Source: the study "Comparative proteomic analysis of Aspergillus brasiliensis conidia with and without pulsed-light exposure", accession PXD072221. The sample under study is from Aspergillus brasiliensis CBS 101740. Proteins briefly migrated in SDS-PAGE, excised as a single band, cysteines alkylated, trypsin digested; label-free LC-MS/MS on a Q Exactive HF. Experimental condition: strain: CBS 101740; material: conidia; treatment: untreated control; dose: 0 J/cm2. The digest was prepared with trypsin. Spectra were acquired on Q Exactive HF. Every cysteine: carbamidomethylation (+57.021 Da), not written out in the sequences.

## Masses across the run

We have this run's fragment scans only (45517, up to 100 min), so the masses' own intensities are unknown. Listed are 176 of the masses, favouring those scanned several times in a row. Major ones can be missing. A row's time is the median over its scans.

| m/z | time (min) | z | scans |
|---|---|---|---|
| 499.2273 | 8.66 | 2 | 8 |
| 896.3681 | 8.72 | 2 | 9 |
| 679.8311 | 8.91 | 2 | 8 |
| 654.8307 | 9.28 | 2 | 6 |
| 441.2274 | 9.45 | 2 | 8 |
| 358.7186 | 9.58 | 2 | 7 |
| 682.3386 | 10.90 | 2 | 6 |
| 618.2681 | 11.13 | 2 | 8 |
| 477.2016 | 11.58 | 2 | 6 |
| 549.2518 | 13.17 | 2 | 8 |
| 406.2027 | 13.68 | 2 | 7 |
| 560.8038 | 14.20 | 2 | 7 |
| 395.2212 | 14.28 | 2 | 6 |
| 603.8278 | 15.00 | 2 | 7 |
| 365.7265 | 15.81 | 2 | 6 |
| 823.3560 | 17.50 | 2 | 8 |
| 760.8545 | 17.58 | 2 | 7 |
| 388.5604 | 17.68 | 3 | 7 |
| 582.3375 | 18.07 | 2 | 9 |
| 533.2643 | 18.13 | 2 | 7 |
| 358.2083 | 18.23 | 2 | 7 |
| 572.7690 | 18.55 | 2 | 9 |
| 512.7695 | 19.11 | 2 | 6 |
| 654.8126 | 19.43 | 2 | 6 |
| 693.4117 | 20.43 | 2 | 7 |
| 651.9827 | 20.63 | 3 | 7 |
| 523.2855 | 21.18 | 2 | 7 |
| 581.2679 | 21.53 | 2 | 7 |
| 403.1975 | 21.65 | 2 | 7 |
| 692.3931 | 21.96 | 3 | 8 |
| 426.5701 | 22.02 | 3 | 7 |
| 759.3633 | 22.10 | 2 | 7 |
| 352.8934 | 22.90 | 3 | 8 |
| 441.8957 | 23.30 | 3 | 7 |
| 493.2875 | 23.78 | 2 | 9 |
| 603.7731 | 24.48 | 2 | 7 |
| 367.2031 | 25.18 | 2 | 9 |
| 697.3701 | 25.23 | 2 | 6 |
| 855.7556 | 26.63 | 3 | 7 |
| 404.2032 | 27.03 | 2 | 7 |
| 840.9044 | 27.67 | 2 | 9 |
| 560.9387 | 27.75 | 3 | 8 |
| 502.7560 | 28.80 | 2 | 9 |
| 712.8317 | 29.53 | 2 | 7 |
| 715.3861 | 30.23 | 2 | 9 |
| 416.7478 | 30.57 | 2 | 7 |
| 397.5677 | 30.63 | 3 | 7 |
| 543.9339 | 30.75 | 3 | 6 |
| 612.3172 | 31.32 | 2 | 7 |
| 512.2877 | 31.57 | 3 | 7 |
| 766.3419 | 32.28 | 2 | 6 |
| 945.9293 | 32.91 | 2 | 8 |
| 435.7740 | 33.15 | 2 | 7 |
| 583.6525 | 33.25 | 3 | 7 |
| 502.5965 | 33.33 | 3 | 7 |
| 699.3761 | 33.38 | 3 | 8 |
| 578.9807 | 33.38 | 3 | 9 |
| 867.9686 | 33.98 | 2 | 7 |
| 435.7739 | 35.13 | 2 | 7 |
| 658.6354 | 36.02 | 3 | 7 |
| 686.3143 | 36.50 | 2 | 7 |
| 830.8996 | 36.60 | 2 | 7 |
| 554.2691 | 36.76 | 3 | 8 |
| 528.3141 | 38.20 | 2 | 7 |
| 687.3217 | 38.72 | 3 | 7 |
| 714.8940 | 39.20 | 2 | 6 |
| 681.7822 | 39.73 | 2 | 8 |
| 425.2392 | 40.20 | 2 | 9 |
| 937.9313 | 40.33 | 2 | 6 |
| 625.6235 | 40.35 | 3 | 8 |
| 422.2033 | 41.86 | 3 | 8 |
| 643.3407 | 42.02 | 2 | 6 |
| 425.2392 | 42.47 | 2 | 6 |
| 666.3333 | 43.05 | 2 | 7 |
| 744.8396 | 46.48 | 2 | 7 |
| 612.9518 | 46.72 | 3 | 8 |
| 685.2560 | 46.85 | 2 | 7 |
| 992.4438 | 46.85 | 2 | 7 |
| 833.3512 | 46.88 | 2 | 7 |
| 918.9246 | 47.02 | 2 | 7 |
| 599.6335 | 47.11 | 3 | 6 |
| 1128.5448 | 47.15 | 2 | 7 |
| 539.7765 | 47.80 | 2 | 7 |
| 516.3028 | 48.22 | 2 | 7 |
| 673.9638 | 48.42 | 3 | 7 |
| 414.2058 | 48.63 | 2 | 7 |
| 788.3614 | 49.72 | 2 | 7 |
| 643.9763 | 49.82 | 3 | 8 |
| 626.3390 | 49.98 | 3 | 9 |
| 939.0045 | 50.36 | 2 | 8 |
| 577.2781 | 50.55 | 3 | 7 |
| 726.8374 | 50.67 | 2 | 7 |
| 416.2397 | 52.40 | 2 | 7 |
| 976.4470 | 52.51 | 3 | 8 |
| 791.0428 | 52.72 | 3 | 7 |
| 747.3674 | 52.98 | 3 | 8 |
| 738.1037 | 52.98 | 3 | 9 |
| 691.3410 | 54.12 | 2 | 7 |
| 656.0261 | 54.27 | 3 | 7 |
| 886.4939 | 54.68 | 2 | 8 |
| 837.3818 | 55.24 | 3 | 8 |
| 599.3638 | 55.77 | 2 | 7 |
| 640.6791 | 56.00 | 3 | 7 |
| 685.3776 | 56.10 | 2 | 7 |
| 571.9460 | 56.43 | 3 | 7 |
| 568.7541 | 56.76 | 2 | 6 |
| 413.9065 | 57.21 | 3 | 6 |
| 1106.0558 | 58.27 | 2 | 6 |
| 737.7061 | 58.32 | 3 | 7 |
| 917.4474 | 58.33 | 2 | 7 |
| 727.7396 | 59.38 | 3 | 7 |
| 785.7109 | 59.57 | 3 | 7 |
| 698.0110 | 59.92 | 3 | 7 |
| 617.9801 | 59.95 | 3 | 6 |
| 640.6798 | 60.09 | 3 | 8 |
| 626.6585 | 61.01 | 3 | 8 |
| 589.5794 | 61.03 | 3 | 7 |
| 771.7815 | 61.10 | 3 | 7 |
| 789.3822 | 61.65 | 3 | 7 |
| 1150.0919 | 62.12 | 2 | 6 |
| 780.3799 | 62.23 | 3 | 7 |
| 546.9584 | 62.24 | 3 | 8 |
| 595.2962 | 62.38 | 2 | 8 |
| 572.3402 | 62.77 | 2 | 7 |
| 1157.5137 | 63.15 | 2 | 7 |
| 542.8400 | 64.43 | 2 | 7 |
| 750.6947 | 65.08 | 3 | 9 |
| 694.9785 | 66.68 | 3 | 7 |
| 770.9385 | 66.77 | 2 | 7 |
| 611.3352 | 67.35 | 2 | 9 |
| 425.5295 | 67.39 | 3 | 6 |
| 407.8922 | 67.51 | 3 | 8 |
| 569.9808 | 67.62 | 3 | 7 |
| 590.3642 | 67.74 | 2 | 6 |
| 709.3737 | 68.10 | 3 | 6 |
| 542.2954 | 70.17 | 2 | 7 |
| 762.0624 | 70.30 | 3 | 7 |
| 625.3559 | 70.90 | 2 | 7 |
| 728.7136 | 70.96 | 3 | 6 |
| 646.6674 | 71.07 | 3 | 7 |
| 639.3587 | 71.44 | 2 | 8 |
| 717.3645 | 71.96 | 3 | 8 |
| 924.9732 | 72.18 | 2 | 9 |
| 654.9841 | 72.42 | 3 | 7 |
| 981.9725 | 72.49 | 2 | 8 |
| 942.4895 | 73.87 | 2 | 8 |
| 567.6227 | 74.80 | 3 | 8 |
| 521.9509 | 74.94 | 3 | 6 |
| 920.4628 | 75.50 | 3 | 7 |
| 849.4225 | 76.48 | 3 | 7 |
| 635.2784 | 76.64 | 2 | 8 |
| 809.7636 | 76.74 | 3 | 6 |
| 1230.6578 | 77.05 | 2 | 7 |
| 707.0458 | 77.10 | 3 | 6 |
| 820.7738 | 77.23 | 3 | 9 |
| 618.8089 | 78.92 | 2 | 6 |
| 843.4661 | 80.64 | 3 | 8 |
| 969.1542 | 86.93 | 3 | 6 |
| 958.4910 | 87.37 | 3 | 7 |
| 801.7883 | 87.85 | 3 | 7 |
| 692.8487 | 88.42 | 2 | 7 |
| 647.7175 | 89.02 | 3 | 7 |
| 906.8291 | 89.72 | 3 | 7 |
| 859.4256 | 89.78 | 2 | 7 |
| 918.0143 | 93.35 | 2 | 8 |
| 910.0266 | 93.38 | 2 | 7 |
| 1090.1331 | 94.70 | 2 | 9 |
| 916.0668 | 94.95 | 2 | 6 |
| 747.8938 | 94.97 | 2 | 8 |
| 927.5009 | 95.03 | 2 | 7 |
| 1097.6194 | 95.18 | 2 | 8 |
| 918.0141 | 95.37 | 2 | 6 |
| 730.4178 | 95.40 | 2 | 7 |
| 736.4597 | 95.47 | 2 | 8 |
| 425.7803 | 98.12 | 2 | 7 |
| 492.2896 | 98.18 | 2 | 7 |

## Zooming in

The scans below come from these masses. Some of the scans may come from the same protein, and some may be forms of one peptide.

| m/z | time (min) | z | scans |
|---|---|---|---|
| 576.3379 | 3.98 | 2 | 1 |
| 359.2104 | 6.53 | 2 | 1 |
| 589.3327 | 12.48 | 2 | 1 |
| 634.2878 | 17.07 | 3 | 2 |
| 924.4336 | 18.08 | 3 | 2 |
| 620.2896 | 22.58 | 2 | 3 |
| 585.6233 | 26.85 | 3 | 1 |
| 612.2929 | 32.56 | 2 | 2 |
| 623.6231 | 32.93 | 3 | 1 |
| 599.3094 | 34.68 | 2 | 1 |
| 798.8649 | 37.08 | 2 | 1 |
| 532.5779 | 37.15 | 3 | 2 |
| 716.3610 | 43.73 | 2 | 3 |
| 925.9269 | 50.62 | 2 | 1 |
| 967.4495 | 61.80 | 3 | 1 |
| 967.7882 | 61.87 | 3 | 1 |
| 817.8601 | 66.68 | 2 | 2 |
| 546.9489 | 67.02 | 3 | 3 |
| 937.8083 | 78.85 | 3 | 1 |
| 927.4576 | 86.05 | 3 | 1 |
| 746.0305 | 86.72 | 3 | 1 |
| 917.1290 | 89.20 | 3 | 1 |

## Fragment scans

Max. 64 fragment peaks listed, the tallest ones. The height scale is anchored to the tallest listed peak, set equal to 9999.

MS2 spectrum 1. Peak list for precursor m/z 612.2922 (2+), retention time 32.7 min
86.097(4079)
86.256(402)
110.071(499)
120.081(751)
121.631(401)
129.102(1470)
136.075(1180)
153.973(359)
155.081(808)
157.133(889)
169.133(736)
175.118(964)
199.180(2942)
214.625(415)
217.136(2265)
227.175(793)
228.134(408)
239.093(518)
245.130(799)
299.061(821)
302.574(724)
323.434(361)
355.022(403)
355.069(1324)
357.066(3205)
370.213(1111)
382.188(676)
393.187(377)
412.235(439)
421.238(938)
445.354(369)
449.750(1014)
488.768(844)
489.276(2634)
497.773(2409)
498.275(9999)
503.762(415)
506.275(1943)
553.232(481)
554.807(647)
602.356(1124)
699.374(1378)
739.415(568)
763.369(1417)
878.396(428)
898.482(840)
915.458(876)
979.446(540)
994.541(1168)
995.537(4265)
Matched peaks: 175.118 is y1 +R, 553.232 is y5, 763.369 is y7 +PI, 382.188 is y7++, 878.396 is y8 +D, 979.446 is y9 +T, 245.130 is b2 +IM, 699.374 is y7-CH4SO, 217.136 is a2, 86.097 is Imm-L/I
Candidate peptides:
* IMTDPISGM(ox)SR | almost certain, 99%

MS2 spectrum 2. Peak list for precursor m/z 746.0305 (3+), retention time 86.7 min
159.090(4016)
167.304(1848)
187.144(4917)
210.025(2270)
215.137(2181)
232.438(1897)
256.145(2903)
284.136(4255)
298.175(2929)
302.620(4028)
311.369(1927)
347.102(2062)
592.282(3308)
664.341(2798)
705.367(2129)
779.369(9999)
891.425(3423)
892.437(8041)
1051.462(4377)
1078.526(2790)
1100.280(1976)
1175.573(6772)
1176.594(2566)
Matched peaks: 664.341 is y5, 779.369 is y6 +D, 892.437 is y7 +I, 1078.526 is y8 +W, 1175.573 is y9 +P, 298.175 is b3-H2O, 187.144 is int(TL-CO), 215.137 is int(TL), 256.145 is int(PW-CO), 284.136 is int(PW), 159.090 is Imm-W
Candidate peptides:
* TTLWMGELEPWIDENFVR | highly likely, 90%

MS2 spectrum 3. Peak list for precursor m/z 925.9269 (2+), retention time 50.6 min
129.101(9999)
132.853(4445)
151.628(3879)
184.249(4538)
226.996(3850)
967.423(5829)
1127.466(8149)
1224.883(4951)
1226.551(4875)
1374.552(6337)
Matched peaks: 967.423 is y9, 1127.466 is y10 +C, 1226.551 is y11 +V, 129.101 is y1-H2O
Candidate peptides:
* SKGFGFVCFSSPDEASK selected as M+1 | about even, 60%

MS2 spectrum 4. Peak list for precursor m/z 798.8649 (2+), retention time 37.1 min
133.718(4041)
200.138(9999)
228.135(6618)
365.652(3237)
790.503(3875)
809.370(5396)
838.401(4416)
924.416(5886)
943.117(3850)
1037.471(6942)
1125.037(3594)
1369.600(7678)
Matched peaks: 809.370 is y6, 924.416 is y7 +D, 1037.471 is y8 +I, 228.135 is b2 +NL, 200.138 is a2
Candidate peptides:
* NLDSEIDDDEFRK selected as M+1 | more likely than not, 75%

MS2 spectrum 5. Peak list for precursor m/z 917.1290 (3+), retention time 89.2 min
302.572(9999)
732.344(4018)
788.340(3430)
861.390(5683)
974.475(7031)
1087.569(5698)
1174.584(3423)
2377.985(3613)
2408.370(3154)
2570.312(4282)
Matched peaks: 732.344 is y6, 861.390 is y7 +E, 974.475 is y8 +L, 1087.569 is y9 +L, 1174.584 is y10 +S
Candidate peptides:
* ITGMLLEMDNTELLSLLEDEEALR selected as M+1 | about even, 60%

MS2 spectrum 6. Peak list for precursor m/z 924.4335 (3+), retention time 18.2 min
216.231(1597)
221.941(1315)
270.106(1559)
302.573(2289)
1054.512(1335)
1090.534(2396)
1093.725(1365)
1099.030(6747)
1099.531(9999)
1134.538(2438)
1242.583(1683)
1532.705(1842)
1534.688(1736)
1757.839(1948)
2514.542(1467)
Matched peaks: 1532.705 is y14, 1757.839 is y16 +PK, 1099.030 is y21++, 1134.538 is y22++ +A, 1242.583 is y24++ +SE, 1090.534 is y21-NH3++, 270.106 is b3-H2O, 1099.531 is y21++ isotope
Candidate peptides:
* GTESEAPAAEAPKPEAEKEASTEENKA | about even, 60%

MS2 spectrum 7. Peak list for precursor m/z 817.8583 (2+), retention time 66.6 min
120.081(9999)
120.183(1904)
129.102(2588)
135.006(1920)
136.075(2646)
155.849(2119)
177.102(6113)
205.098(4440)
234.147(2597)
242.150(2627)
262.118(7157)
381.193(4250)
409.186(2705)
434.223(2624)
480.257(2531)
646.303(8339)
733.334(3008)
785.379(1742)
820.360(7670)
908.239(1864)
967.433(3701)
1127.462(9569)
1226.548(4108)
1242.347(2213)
Matched peaks: 234.147 is y2 +SK, 434.223 is y4 +EA, 646.303 is y6 +PD, 733.334 is y7 +S, 820.360 is y8 +S, 967.433 is y9 +F, 1127.462 is y10 +C, 205.098 is b2 +GF, 262.118 is b3 +G, 409.186 is b4 +F, 129.102 is y1-H2O, 177.102 is a2, 381.193 is a4, 120.081 is Imm-F
Candidate peptides:
* GFGFVCFSSPDEASK | almost certain, 99%

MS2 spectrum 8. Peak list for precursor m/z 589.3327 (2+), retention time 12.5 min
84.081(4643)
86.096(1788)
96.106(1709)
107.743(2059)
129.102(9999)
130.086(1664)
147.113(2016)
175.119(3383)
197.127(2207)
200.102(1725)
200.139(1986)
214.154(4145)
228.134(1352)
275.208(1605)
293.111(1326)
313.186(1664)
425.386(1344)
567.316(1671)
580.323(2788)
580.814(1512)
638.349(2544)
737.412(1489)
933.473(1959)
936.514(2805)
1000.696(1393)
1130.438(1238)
Matched peaks: 147.113 is y1 +K, 275.208 is y2 +K, 567.316 is y4 +YE, 638.349 is y5 +A, 737.412 is y6 +V, 936.514 is y8 +AQ, 313.186 is b3 +QIA, 129.102 is y1-H2O, 130.086 is y1-NH3, 214.154 is a2, 580.323 is prec-H2O++, 580.814 is prec-NH3++, 200.102 is int(AQ), 200.139 is int(QV-CO), 228.134 is int(QV), 293.111 is int(YE), 84.081 is Imm-K-NH3, 86.096 is Imm-L/I
Candidate peptides:
* QIAQVAYEKK | almost certain, 99%

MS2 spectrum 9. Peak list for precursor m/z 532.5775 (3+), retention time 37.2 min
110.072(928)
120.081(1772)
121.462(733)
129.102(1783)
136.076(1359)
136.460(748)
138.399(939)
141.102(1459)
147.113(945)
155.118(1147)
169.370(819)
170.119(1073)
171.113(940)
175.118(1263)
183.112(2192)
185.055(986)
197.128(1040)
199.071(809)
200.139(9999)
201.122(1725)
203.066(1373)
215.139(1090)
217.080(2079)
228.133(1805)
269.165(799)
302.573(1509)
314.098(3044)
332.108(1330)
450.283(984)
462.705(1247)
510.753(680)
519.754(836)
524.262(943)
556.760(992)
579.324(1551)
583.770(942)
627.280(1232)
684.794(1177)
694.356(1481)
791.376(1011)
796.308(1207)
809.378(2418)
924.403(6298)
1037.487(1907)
Matched peaks: 147.113 is y1 +K, 450.283 is y3 +FR, 579.324 is y4 +E, 694.356 is y5 +D, 809.378 is y6 +D, 924.403 is y7 +D, 462.705 is y7++, 1037.487 is y8 +I, 583.770 is y9++ +E, 627.280 is y10++ +S, 684.794 is y11++ +D, 228.133 is b2 +NL, 129.102 is y1-H2O, 791.376 is y6-H2O, 200.139 is a2, 185.055 is int(DS-H2O), 199.071 is int(SE-H2O), 203.066 is int(DS), 217.080 is int(SE), 314.098 is int(DSE-H2O), 332.108 is int(DSE), 120.081 is Imm-F
Candidate peptides:
* NLDSEIDDDEFRK | almost certain, 99%

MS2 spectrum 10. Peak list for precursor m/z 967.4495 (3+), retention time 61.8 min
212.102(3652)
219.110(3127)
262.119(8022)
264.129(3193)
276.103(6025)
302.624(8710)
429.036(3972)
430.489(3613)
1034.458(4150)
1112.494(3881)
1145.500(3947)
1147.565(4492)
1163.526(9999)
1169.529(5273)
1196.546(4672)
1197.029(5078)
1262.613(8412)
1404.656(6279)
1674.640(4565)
Matched peaks: 1163.526 is y9, 1262.613 is y10 +V, 1404.656 is y12 +AA, 1196.546 is y21++, 262.119 is b3 +GFG
Candidate peptides:
* GFGFVNFSTHDSAQAAVEEMNDKEIR selected as M+1 | about even, 60%

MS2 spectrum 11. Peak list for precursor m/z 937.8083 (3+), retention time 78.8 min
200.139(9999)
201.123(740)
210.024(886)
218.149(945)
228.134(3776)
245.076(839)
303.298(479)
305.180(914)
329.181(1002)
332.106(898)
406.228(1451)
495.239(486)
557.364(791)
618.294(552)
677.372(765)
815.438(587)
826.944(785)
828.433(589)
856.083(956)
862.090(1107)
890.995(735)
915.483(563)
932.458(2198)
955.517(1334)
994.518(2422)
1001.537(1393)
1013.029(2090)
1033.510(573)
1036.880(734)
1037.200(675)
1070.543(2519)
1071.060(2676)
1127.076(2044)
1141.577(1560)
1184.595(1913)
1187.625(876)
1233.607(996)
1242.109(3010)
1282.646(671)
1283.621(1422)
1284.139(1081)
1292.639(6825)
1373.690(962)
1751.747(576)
Matched peaks: 218.149 is y2 +AK, 305.180 is y3 +S, 406.228 is y4 +T, 677.372 is y7 +GTI, 994.518 is y10 +GPY, 1141.577 is y11 +F, 826.944 is y15++, 890.995 is y16++ +K, 955.517 is y17++ +E, 1013.029 is y18++ +D, 1070.543 is y19++ +D, 1127.076 is y20++ +I, 1184.595 is y21++ +D, 1242.109 is y22++ +D, 1292.639 is y23++ +T, 862.090 is y23+++, 228.134 is b2 +NL, 329.181 is b3 +T, 201.123 is y2-NH3, 1233.607 is y22-NH3++, 1283.621 is y23-H2O++, 1284.139 is y23-NH3++, 200.139 is a2, 245.076 is int(DE), 332.106 is int(TDD)
Candidate peptides:
* NLTDDIDDEKLRELFGPYGTITSAK | almost certain, 99%

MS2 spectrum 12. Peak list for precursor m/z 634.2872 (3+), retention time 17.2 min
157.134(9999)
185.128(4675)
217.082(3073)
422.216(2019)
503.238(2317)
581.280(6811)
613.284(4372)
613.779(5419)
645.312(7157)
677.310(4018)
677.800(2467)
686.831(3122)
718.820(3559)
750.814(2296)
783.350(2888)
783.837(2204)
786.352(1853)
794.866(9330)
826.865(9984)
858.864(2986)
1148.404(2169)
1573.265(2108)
Matched peaks: 613.284 is y10++, 677.310 is y11++ +Q, 858.864 is y14++ +SEM(ox), 185.128 is b2 +AL, 581.280 is y10-CH4SO++, 645.312 is y11-CH4SO++, 826.865 is y14-CH4SO++, 157.134 is a2
Candidate peptides:
* ALSEM(ox)QGVYCGNRPM(ox)R | highly likely, 90%

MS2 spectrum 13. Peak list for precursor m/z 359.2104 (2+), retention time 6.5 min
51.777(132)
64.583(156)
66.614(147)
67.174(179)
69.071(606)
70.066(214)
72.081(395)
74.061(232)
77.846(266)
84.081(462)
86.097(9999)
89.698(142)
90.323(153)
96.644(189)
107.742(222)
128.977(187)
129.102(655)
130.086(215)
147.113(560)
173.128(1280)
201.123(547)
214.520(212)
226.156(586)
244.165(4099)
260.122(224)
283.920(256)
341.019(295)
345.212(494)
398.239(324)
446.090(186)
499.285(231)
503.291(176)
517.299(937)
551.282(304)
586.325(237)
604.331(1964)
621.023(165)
Matched peaks: 147.113 is y1 +K, 244.165 is y2 +P, 345.212 is y3 +T, 517.299 is y5 +TA, 604.331 is y6 +S, 201.123 is b2 +IS, 129.102 is y1-H2O, 130.086 is y1-NH3, 226.156 is y2-H2O, 398.239 is y4-H2O, 499.285 is y5-H2O, 586.325 is y6-H2O, 173.128 is a2, 260.122 is int(STA), 70.066 is Imm-P, 74.061 is Imm-T, 84.081 is Imm-K-NH3, 86.097 is Imm-L/I
Candidate peptides:
* ISTATPK | almost certain, 99%

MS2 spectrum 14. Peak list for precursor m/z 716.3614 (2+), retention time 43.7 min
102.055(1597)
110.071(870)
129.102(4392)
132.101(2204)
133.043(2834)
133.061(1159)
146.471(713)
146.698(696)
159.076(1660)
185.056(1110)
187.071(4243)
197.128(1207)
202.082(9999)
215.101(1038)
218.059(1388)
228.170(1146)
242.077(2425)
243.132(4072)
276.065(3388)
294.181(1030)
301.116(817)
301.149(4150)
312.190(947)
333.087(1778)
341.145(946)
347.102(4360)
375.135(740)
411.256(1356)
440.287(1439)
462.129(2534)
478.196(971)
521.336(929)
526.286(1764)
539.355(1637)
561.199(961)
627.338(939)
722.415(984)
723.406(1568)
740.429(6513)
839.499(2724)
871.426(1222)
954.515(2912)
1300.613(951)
Matched peaks: 132.101 is y1 +L, 478.196 is y4 +CGE, 202.082 is b2 +SN, 301.149 is b3 +V, 627.338 is b6 +KPT, 740.429 is b7 +I, 839.499 is b8 +V, 954.515 is b9 +D, 1300.613 is b12 +CGE, 243.132 is y2-H2O, 185.056 is b2-NH3, 722.415 is b7-H2O, 723.406 is b7-NH3, 159.076 is int(GE-CO), 187.071 is int(GE), 215.101 is int(VD), 218.059 is int(CG), 228.170 is int(VK), 276.065 is int(DC), 294.181 is int(PTI-H2O), 312.190 is int(PTI), 333.087 is int(DCG), 347.102 is int(CGE), 411.256 is int(PTIV), 440.287 is int(KPTI), 462.129 is int(DCGE), 526.286 is int(PTIVD), 102.055 is Imm-E, 133.043 is Imm-C(cam)
Candidate peptides:
* SNVKPTIVDCGEL | almost certain, 99%

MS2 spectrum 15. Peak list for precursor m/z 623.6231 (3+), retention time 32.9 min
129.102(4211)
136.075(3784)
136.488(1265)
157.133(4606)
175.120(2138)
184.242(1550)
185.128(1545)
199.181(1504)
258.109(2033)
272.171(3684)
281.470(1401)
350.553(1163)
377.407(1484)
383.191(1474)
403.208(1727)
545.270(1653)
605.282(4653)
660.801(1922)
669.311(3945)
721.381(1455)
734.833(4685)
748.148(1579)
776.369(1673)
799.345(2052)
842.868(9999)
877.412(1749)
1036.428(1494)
Matched peaks: 175.120 is y1 +R, 403.208 is y3 +PM, 605.282 is y10++, 669.311 is y11++ +Q, 734.833 is y12++ +M, 799.345 is y13++ +E, 842.868 is y14++ +S, 185.128 is b2 +AL, 660.801 is y11-NH3++, 383.191 is b4-H2O, 157.133 is a2, 136.075 is Imm-Y
Candidate peptides:
* ALSEMQGVYCGNRPMR | highly likely, 90%

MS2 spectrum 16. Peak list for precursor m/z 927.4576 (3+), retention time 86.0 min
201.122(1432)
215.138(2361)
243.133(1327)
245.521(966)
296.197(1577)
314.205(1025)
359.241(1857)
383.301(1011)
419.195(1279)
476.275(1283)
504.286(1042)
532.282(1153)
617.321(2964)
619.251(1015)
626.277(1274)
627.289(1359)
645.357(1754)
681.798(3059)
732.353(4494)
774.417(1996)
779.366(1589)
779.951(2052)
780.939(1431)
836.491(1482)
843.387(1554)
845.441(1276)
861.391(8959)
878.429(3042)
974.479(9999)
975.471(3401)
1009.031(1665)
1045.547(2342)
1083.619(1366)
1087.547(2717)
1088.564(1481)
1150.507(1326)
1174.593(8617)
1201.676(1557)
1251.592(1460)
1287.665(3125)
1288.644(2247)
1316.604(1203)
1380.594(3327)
Matched peaks: 359.241 is y3 +ALR, 617.321 is y5 +EE, 732.353 is y6 +D, 861.391 is y7 +E, 974.479 is y8 +L, 1087.547 is y9 +L, 1174.593 is y10 +S, 1287.665 is y11 +L, 215.138 is b2 +IT, 419.195 is b4 +GM(ox), 532.282 is b5 +L, 645.357 is b6 +L, 774.417 is b7 +E, 1150.507 is b10 +M(ox)DN, 1380.594 is b12 +TE, 843.387 is y7-H2O, 1316.604 is b12-CH4SO, 504.286 is a5, 201.122 is int(LS), 243.133 is int(LE), 296.197 is int(LLS-H2O), 314.205 is int(LLS)
Candidate peptides:
* ITGM(ox)LLEM(ox)DNTELLSLLEDEEALR | almost certain, 99%

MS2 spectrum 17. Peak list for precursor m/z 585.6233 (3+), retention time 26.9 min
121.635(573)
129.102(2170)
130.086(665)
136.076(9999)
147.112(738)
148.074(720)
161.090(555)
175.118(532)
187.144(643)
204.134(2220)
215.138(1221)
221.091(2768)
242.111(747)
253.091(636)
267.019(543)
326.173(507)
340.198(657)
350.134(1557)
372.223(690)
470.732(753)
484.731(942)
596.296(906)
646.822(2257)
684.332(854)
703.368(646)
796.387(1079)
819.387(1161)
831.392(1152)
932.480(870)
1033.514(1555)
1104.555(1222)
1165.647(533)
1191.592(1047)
Matched peaks: 147.112 is y1 +K, 204.134 is y2 +G, 819.387 is y7, 932.480 is y8 +L, 1033.514 is y9 +T, 1104.555 is y10 +A, 1191.592 is y11 +S, 596.296 is y11++, 646.822 is y12++ +T, 703.368 is y13++ +I, 796.387 is y15++ +GE, 221.091 is b2 +YG, 350.134 is b3 +E, 129.102 is y1-H2O, 130.086 is y1-NH3, 187.144 is int(IT-CO), 215.138 is int(IT), 136.076 is Imm-Y
Candidate peptides:
* YGEITSATLSRDQEGK | almost certain, 99%

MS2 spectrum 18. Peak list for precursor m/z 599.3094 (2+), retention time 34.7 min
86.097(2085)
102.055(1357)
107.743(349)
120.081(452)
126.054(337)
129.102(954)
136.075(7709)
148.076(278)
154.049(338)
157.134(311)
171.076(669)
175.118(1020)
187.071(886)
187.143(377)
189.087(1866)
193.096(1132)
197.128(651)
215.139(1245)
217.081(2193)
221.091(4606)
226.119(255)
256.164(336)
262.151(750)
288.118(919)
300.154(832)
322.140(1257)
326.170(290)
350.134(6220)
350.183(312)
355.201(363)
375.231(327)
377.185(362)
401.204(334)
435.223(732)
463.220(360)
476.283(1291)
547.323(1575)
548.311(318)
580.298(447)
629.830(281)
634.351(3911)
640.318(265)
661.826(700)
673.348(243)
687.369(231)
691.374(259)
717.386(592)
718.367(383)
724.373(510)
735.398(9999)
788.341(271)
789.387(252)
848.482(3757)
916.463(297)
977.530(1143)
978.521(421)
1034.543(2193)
Compared with scan 17, the neutral mass is about 557.24 Da lighter. Recurring here: that scan's b2 and b3. Shifted by that mass: that scan's y7 to 262.151 (y2 here), y8 to 375.231 (y3 here), y10 to 547.323 (y5 here), y11 to 634.351 (y6 here).
Matched peaks: 175.118 is y1 +R, 262.151 is y2 +S, 375.231 is y3 +L, 476.283 is y4 +T, 547.323 is y5 +A, 634.351 is y6 +S, 735.398 is y7 +T, 848.482 is y8 +I, 977.530 is y9 +E, 1034.543 is y10 +G, 221.091 is b2 +YG, 350.134 is b3 +E, 463.220 is b4 +I, 717.386 is y7-H2O, 718.367 is y7-NH3, 193.096 is a2, 322.140 is a3, 435.223 is a4, 171.076 is int(TS-H2O), 187.071 is int(GE), 187.143 is int(IT-CO), 189.087 is int(TS), 197.128 is int(IT-H2O), 215.139 is int(IT), 300.154 is int(GEI), 401.204 is int(GEIT), 86.097 is Imm-L/I, 102.055 is Imm-E, 136.075 is Imm-Y
Candidate peptides:
* YGEITSATLSR | almost certain, 99%

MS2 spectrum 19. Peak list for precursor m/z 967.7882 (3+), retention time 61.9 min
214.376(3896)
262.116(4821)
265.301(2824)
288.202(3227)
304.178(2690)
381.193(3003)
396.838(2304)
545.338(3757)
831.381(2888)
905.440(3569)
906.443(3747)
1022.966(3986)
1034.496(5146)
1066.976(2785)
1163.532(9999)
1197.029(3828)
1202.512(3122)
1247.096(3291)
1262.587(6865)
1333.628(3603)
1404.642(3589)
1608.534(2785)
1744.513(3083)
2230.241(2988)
Matched peaks: 288.202 is y2 +IR, 545.338 is y4 +KE, 905.440 is y7 +MND, 1034.496 is y8 +E, 1163.532 is y9 +E, 1262.587 is y10 +V, 1333.628 is y11 +A, 1022.966 is y18++, 1197.029 is y21++ +NFS, 262.116 is b3 +GFG, 906.443 is y7 isotope
Candidate peptides:
* GFGFVNFSTHDSAQ(deam)AAVEEMNDKEIR selected as M+1 | less likely, 30%
* GFGFVN(deam)FSTHDSAQAAVEEMNDKEIR selected as M+1 | less likely, 30%
* GFGFVNFSTHDSAQAAVEEMNDKEIR selected as M+2 | less likely, 25%
A deamidated peptide is hard to tell from a heavier isotope of the unmodified one.

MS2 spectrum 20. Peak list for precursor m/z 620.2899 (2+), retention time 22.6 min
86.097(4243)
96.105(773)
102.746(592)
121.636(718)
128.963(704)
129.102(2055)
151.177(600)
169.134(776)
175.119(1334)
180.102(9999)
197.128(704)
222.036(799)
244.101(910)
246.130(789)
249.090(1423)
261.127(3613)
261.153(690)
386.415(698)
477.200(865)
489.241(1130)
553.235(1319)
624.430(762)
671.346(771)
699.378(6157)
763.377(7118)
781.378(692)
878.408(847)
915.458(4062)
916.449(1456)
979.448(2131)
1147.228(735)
Compared with scan 1, the neutral mass is about 16.00 Da heavier. Recurring here: that scan's y1, y5, y7, y8 and y9. Moved by the same mass: that scan's b2 to 261.127.
Matched peaks: 175.119 is y1 +R, 553.235 is y5, 763.377 is y7 +PI, 878.408 is y8 +D, 979.448 is y9 +T, 261.127 is b2 +IM(ox), 477.200 is b4 +TD, 489.241 is y5-CH4SO, 699.378 is y7-CH4SO, 915.458 is y9-CH4SO, 197.128 is b2-CH4SO, 86.097 is Imm-L/I
Candidate peptides:
* IM(ox)TDPISGM(ox)SR | almost certain, 99%

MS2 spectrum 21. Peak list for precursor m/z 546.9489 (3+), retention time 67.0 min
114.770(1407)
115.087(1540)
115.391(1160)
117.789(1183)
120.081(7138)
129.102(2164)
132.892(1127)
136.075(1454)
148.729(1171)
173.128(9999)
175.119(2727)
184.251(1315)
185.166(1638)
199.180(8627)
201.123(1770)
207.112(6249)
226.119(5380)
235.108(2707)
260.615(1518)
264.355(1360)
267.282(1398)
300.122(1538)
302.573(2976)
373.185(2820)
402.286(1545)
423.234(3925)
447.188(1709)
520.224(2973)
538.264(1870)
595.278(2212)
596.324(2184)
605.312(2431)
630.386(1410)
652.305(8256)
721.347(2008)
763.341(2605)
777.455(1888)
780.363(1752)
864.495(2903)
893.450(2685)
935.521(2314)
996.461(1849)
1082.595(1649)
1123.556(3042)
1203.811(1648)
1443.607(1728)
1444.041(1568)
Matched peaks: 175.119 is y1 +R, 423.234 is y3 +FT, 538.264 is y4 +D, 595.278 is y5 +G, 652.305 is y6 +G, 780.363 is y7 +Q, 893.450 is y8 +L, 763.341 is y7-NH3, 1123.556 is y10-CH4SO, 199.180 is a2, 373.185 is int(PQF), 520.224 is int(PQFM(ox)), 120.081 is Imm-F
Candidate peptides:
* IIPQFM(ox)LQGGDFTR | almost certain, 99%

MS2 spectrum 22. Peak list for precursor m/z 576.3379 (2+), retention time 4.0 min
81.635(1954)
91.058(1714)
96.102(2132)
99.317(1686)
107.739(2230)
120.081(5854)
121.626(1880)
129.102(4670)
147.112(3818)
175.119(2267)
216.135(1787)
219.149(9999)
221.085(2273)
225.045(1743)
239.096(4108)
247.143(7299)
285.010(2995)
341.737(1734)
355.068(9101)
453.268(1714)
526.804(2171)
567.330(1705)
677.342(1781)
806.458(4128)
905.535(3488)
Matched peaks: 147.112 is y1 +K, 806.458 is y7, 905.535 is y8 +V, 453.268 is y8++, 526.804 is y9++ +F, 247.143 is b2 +VF, 677.342 is b6, 129.102 is y1-H2O, 219.149 is a2, 567.330 is prec-H2O++, 216.135 is int(SK), 120.081 is Imm-F
Candidate peptides:
* VFVGHHISKK | almost certain, 99%

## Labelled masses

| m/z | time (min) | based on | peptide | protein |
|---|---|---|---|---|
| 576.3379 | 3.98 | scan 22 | VFVGHHISKK | Polyadenylate-binding protein (A0A1L9UU64) |
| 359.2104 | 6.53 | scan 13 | ISTATPK | RRM domain-containing protein (A0A1L9U4K3) |
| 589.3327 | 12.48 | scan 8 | QIAQVAYEKK | NAD(P)-binding domain-containing protein (A0A1L9UAC9) |
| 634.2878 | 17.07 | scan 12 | ALSEM(ox)QGVYCGNRPM(ox)R | RRM domain-containing protein (A0A1L9U4K3) |
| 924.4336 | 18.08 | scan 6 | GTESEAPAAEAPKPEAEKEASTEENKA (uncertain) | Polyadenylate-binding protein (A0A1L9UU64), if the peptide is right |
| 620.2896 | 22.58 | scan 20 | IM(ox)TDPISGM(ox)SR | RRM domain-containing protein (A0A1L9U4K3) |
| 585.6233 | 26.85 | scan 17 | YGEITSATLSRDQEGK | Polyadenylate-binding protein (A0A1L9UU64) |
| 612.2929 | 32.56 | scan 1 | IMTDPISGM(ox)SR | RRM domain-containing protein (A0A1L9U4K3) |
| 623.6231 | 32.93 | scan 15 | ALSEMQGVYCGNRPMR | RRM domain-containing protein (A0A1L9U4K3) |
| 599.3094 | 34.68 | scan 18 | YGEITSATLSR | Polyadenylate-binding protein (A0A1L9UU64) |
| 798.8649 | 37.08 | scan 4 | NLDSEIDDDEFRK selected as M+1 (uncertain) | Polyadenylate-binding protein (A0A1L9UU64), if the peptide is right |
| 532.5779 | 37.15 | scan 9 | NLDSEIDDDEFRK | Polyadenylate-binding protein (A0A1L9UU64) |
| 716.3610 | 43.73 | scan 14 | SNVKPTIVDCGEL | Peptidyl-prolyl cis-trans isomerase (A0A1L9UMX5) |
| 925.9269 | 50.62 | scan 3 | SKGFGFVCFSSPDEASK selected as M+1 (uncertain) | Polyadenylate-binding protein (A0A1L9UU64), if the peptide is right |
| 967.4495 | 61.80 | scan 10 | GFGFVNFSTHDSAQAAVEEMNDKEIR selected as M+1 (uncertain) | Polyadenylate-binding protein (A0A1L9UU64), if the peptide is right |
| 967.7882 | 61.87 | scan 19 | GFGFVNFSTHDSAQ(deam)AAVEEMNDKEIR selected as M+1 (uncertain) | Polyadenylate-binding protein (A0A1L9UU64) |
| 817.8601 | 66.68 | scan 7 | GFGFVCFSSPDEASK | Polyadenylate-binding protein (A0A1L9UU64) |
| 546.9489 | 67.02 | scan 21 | IIPQFM(ox)LQGGDFTR | Peptidyl-prolyl cis-trans isomerase (A0A1L9UMX5) |
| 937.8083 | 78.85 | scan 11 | NLTDDIDDEKLRELFGPYGTITSAK | Polyadenylate-binding protein (A0A1L9UU64) |
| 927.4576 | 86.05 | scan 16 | ITGM(ox)LLEM(ox)DNTELLSLLEDEEALR | Polyadenylate-binding protein (A0A1L9UU64) |
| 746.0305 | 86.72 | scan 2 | TTLWMGELEPWIDENFVR | RRM domain-containing protein (A0A1L9U4K3) |
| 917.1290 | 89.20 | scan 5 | ITGMLLEMDNTELLSLLEDEEALR selected as M+1 (uncertain) | Polyadenylate-binding protein (A0A1L9UU64), if the peptide is right |

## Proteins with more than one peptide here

- Scans 1, 2, 12, 13, 15 and 20: 4 peptides of RRM domain-containing protein (ASPBRDRAFT_137633, A0A1L9U4K3). These scans cover residues 66-83, 193-203 and 219-241 of its 403 residues.
- Scans 7, 9, 11, 16, 17, 18, 19 and 22: 8 peptides of Polyadenylate-binding protein (ASPBRDRAFT_119992, A0A1L9UU64). These scans cover residues 210-219, 239-251, 256-271, 274-299, 342-366, 431-445 and 694-717 of its 761 residues. Scans 3, 4, 5, 6 and 10 may belong here too.
- Scans 14 and 21: 2 peptides of Peptidyl-prolyl cis-trans isomerase (ASPBRDRAFT_42598, A0A1L9UMX5). These scans cover residues 62-75 and 162-174 of its 174 residues.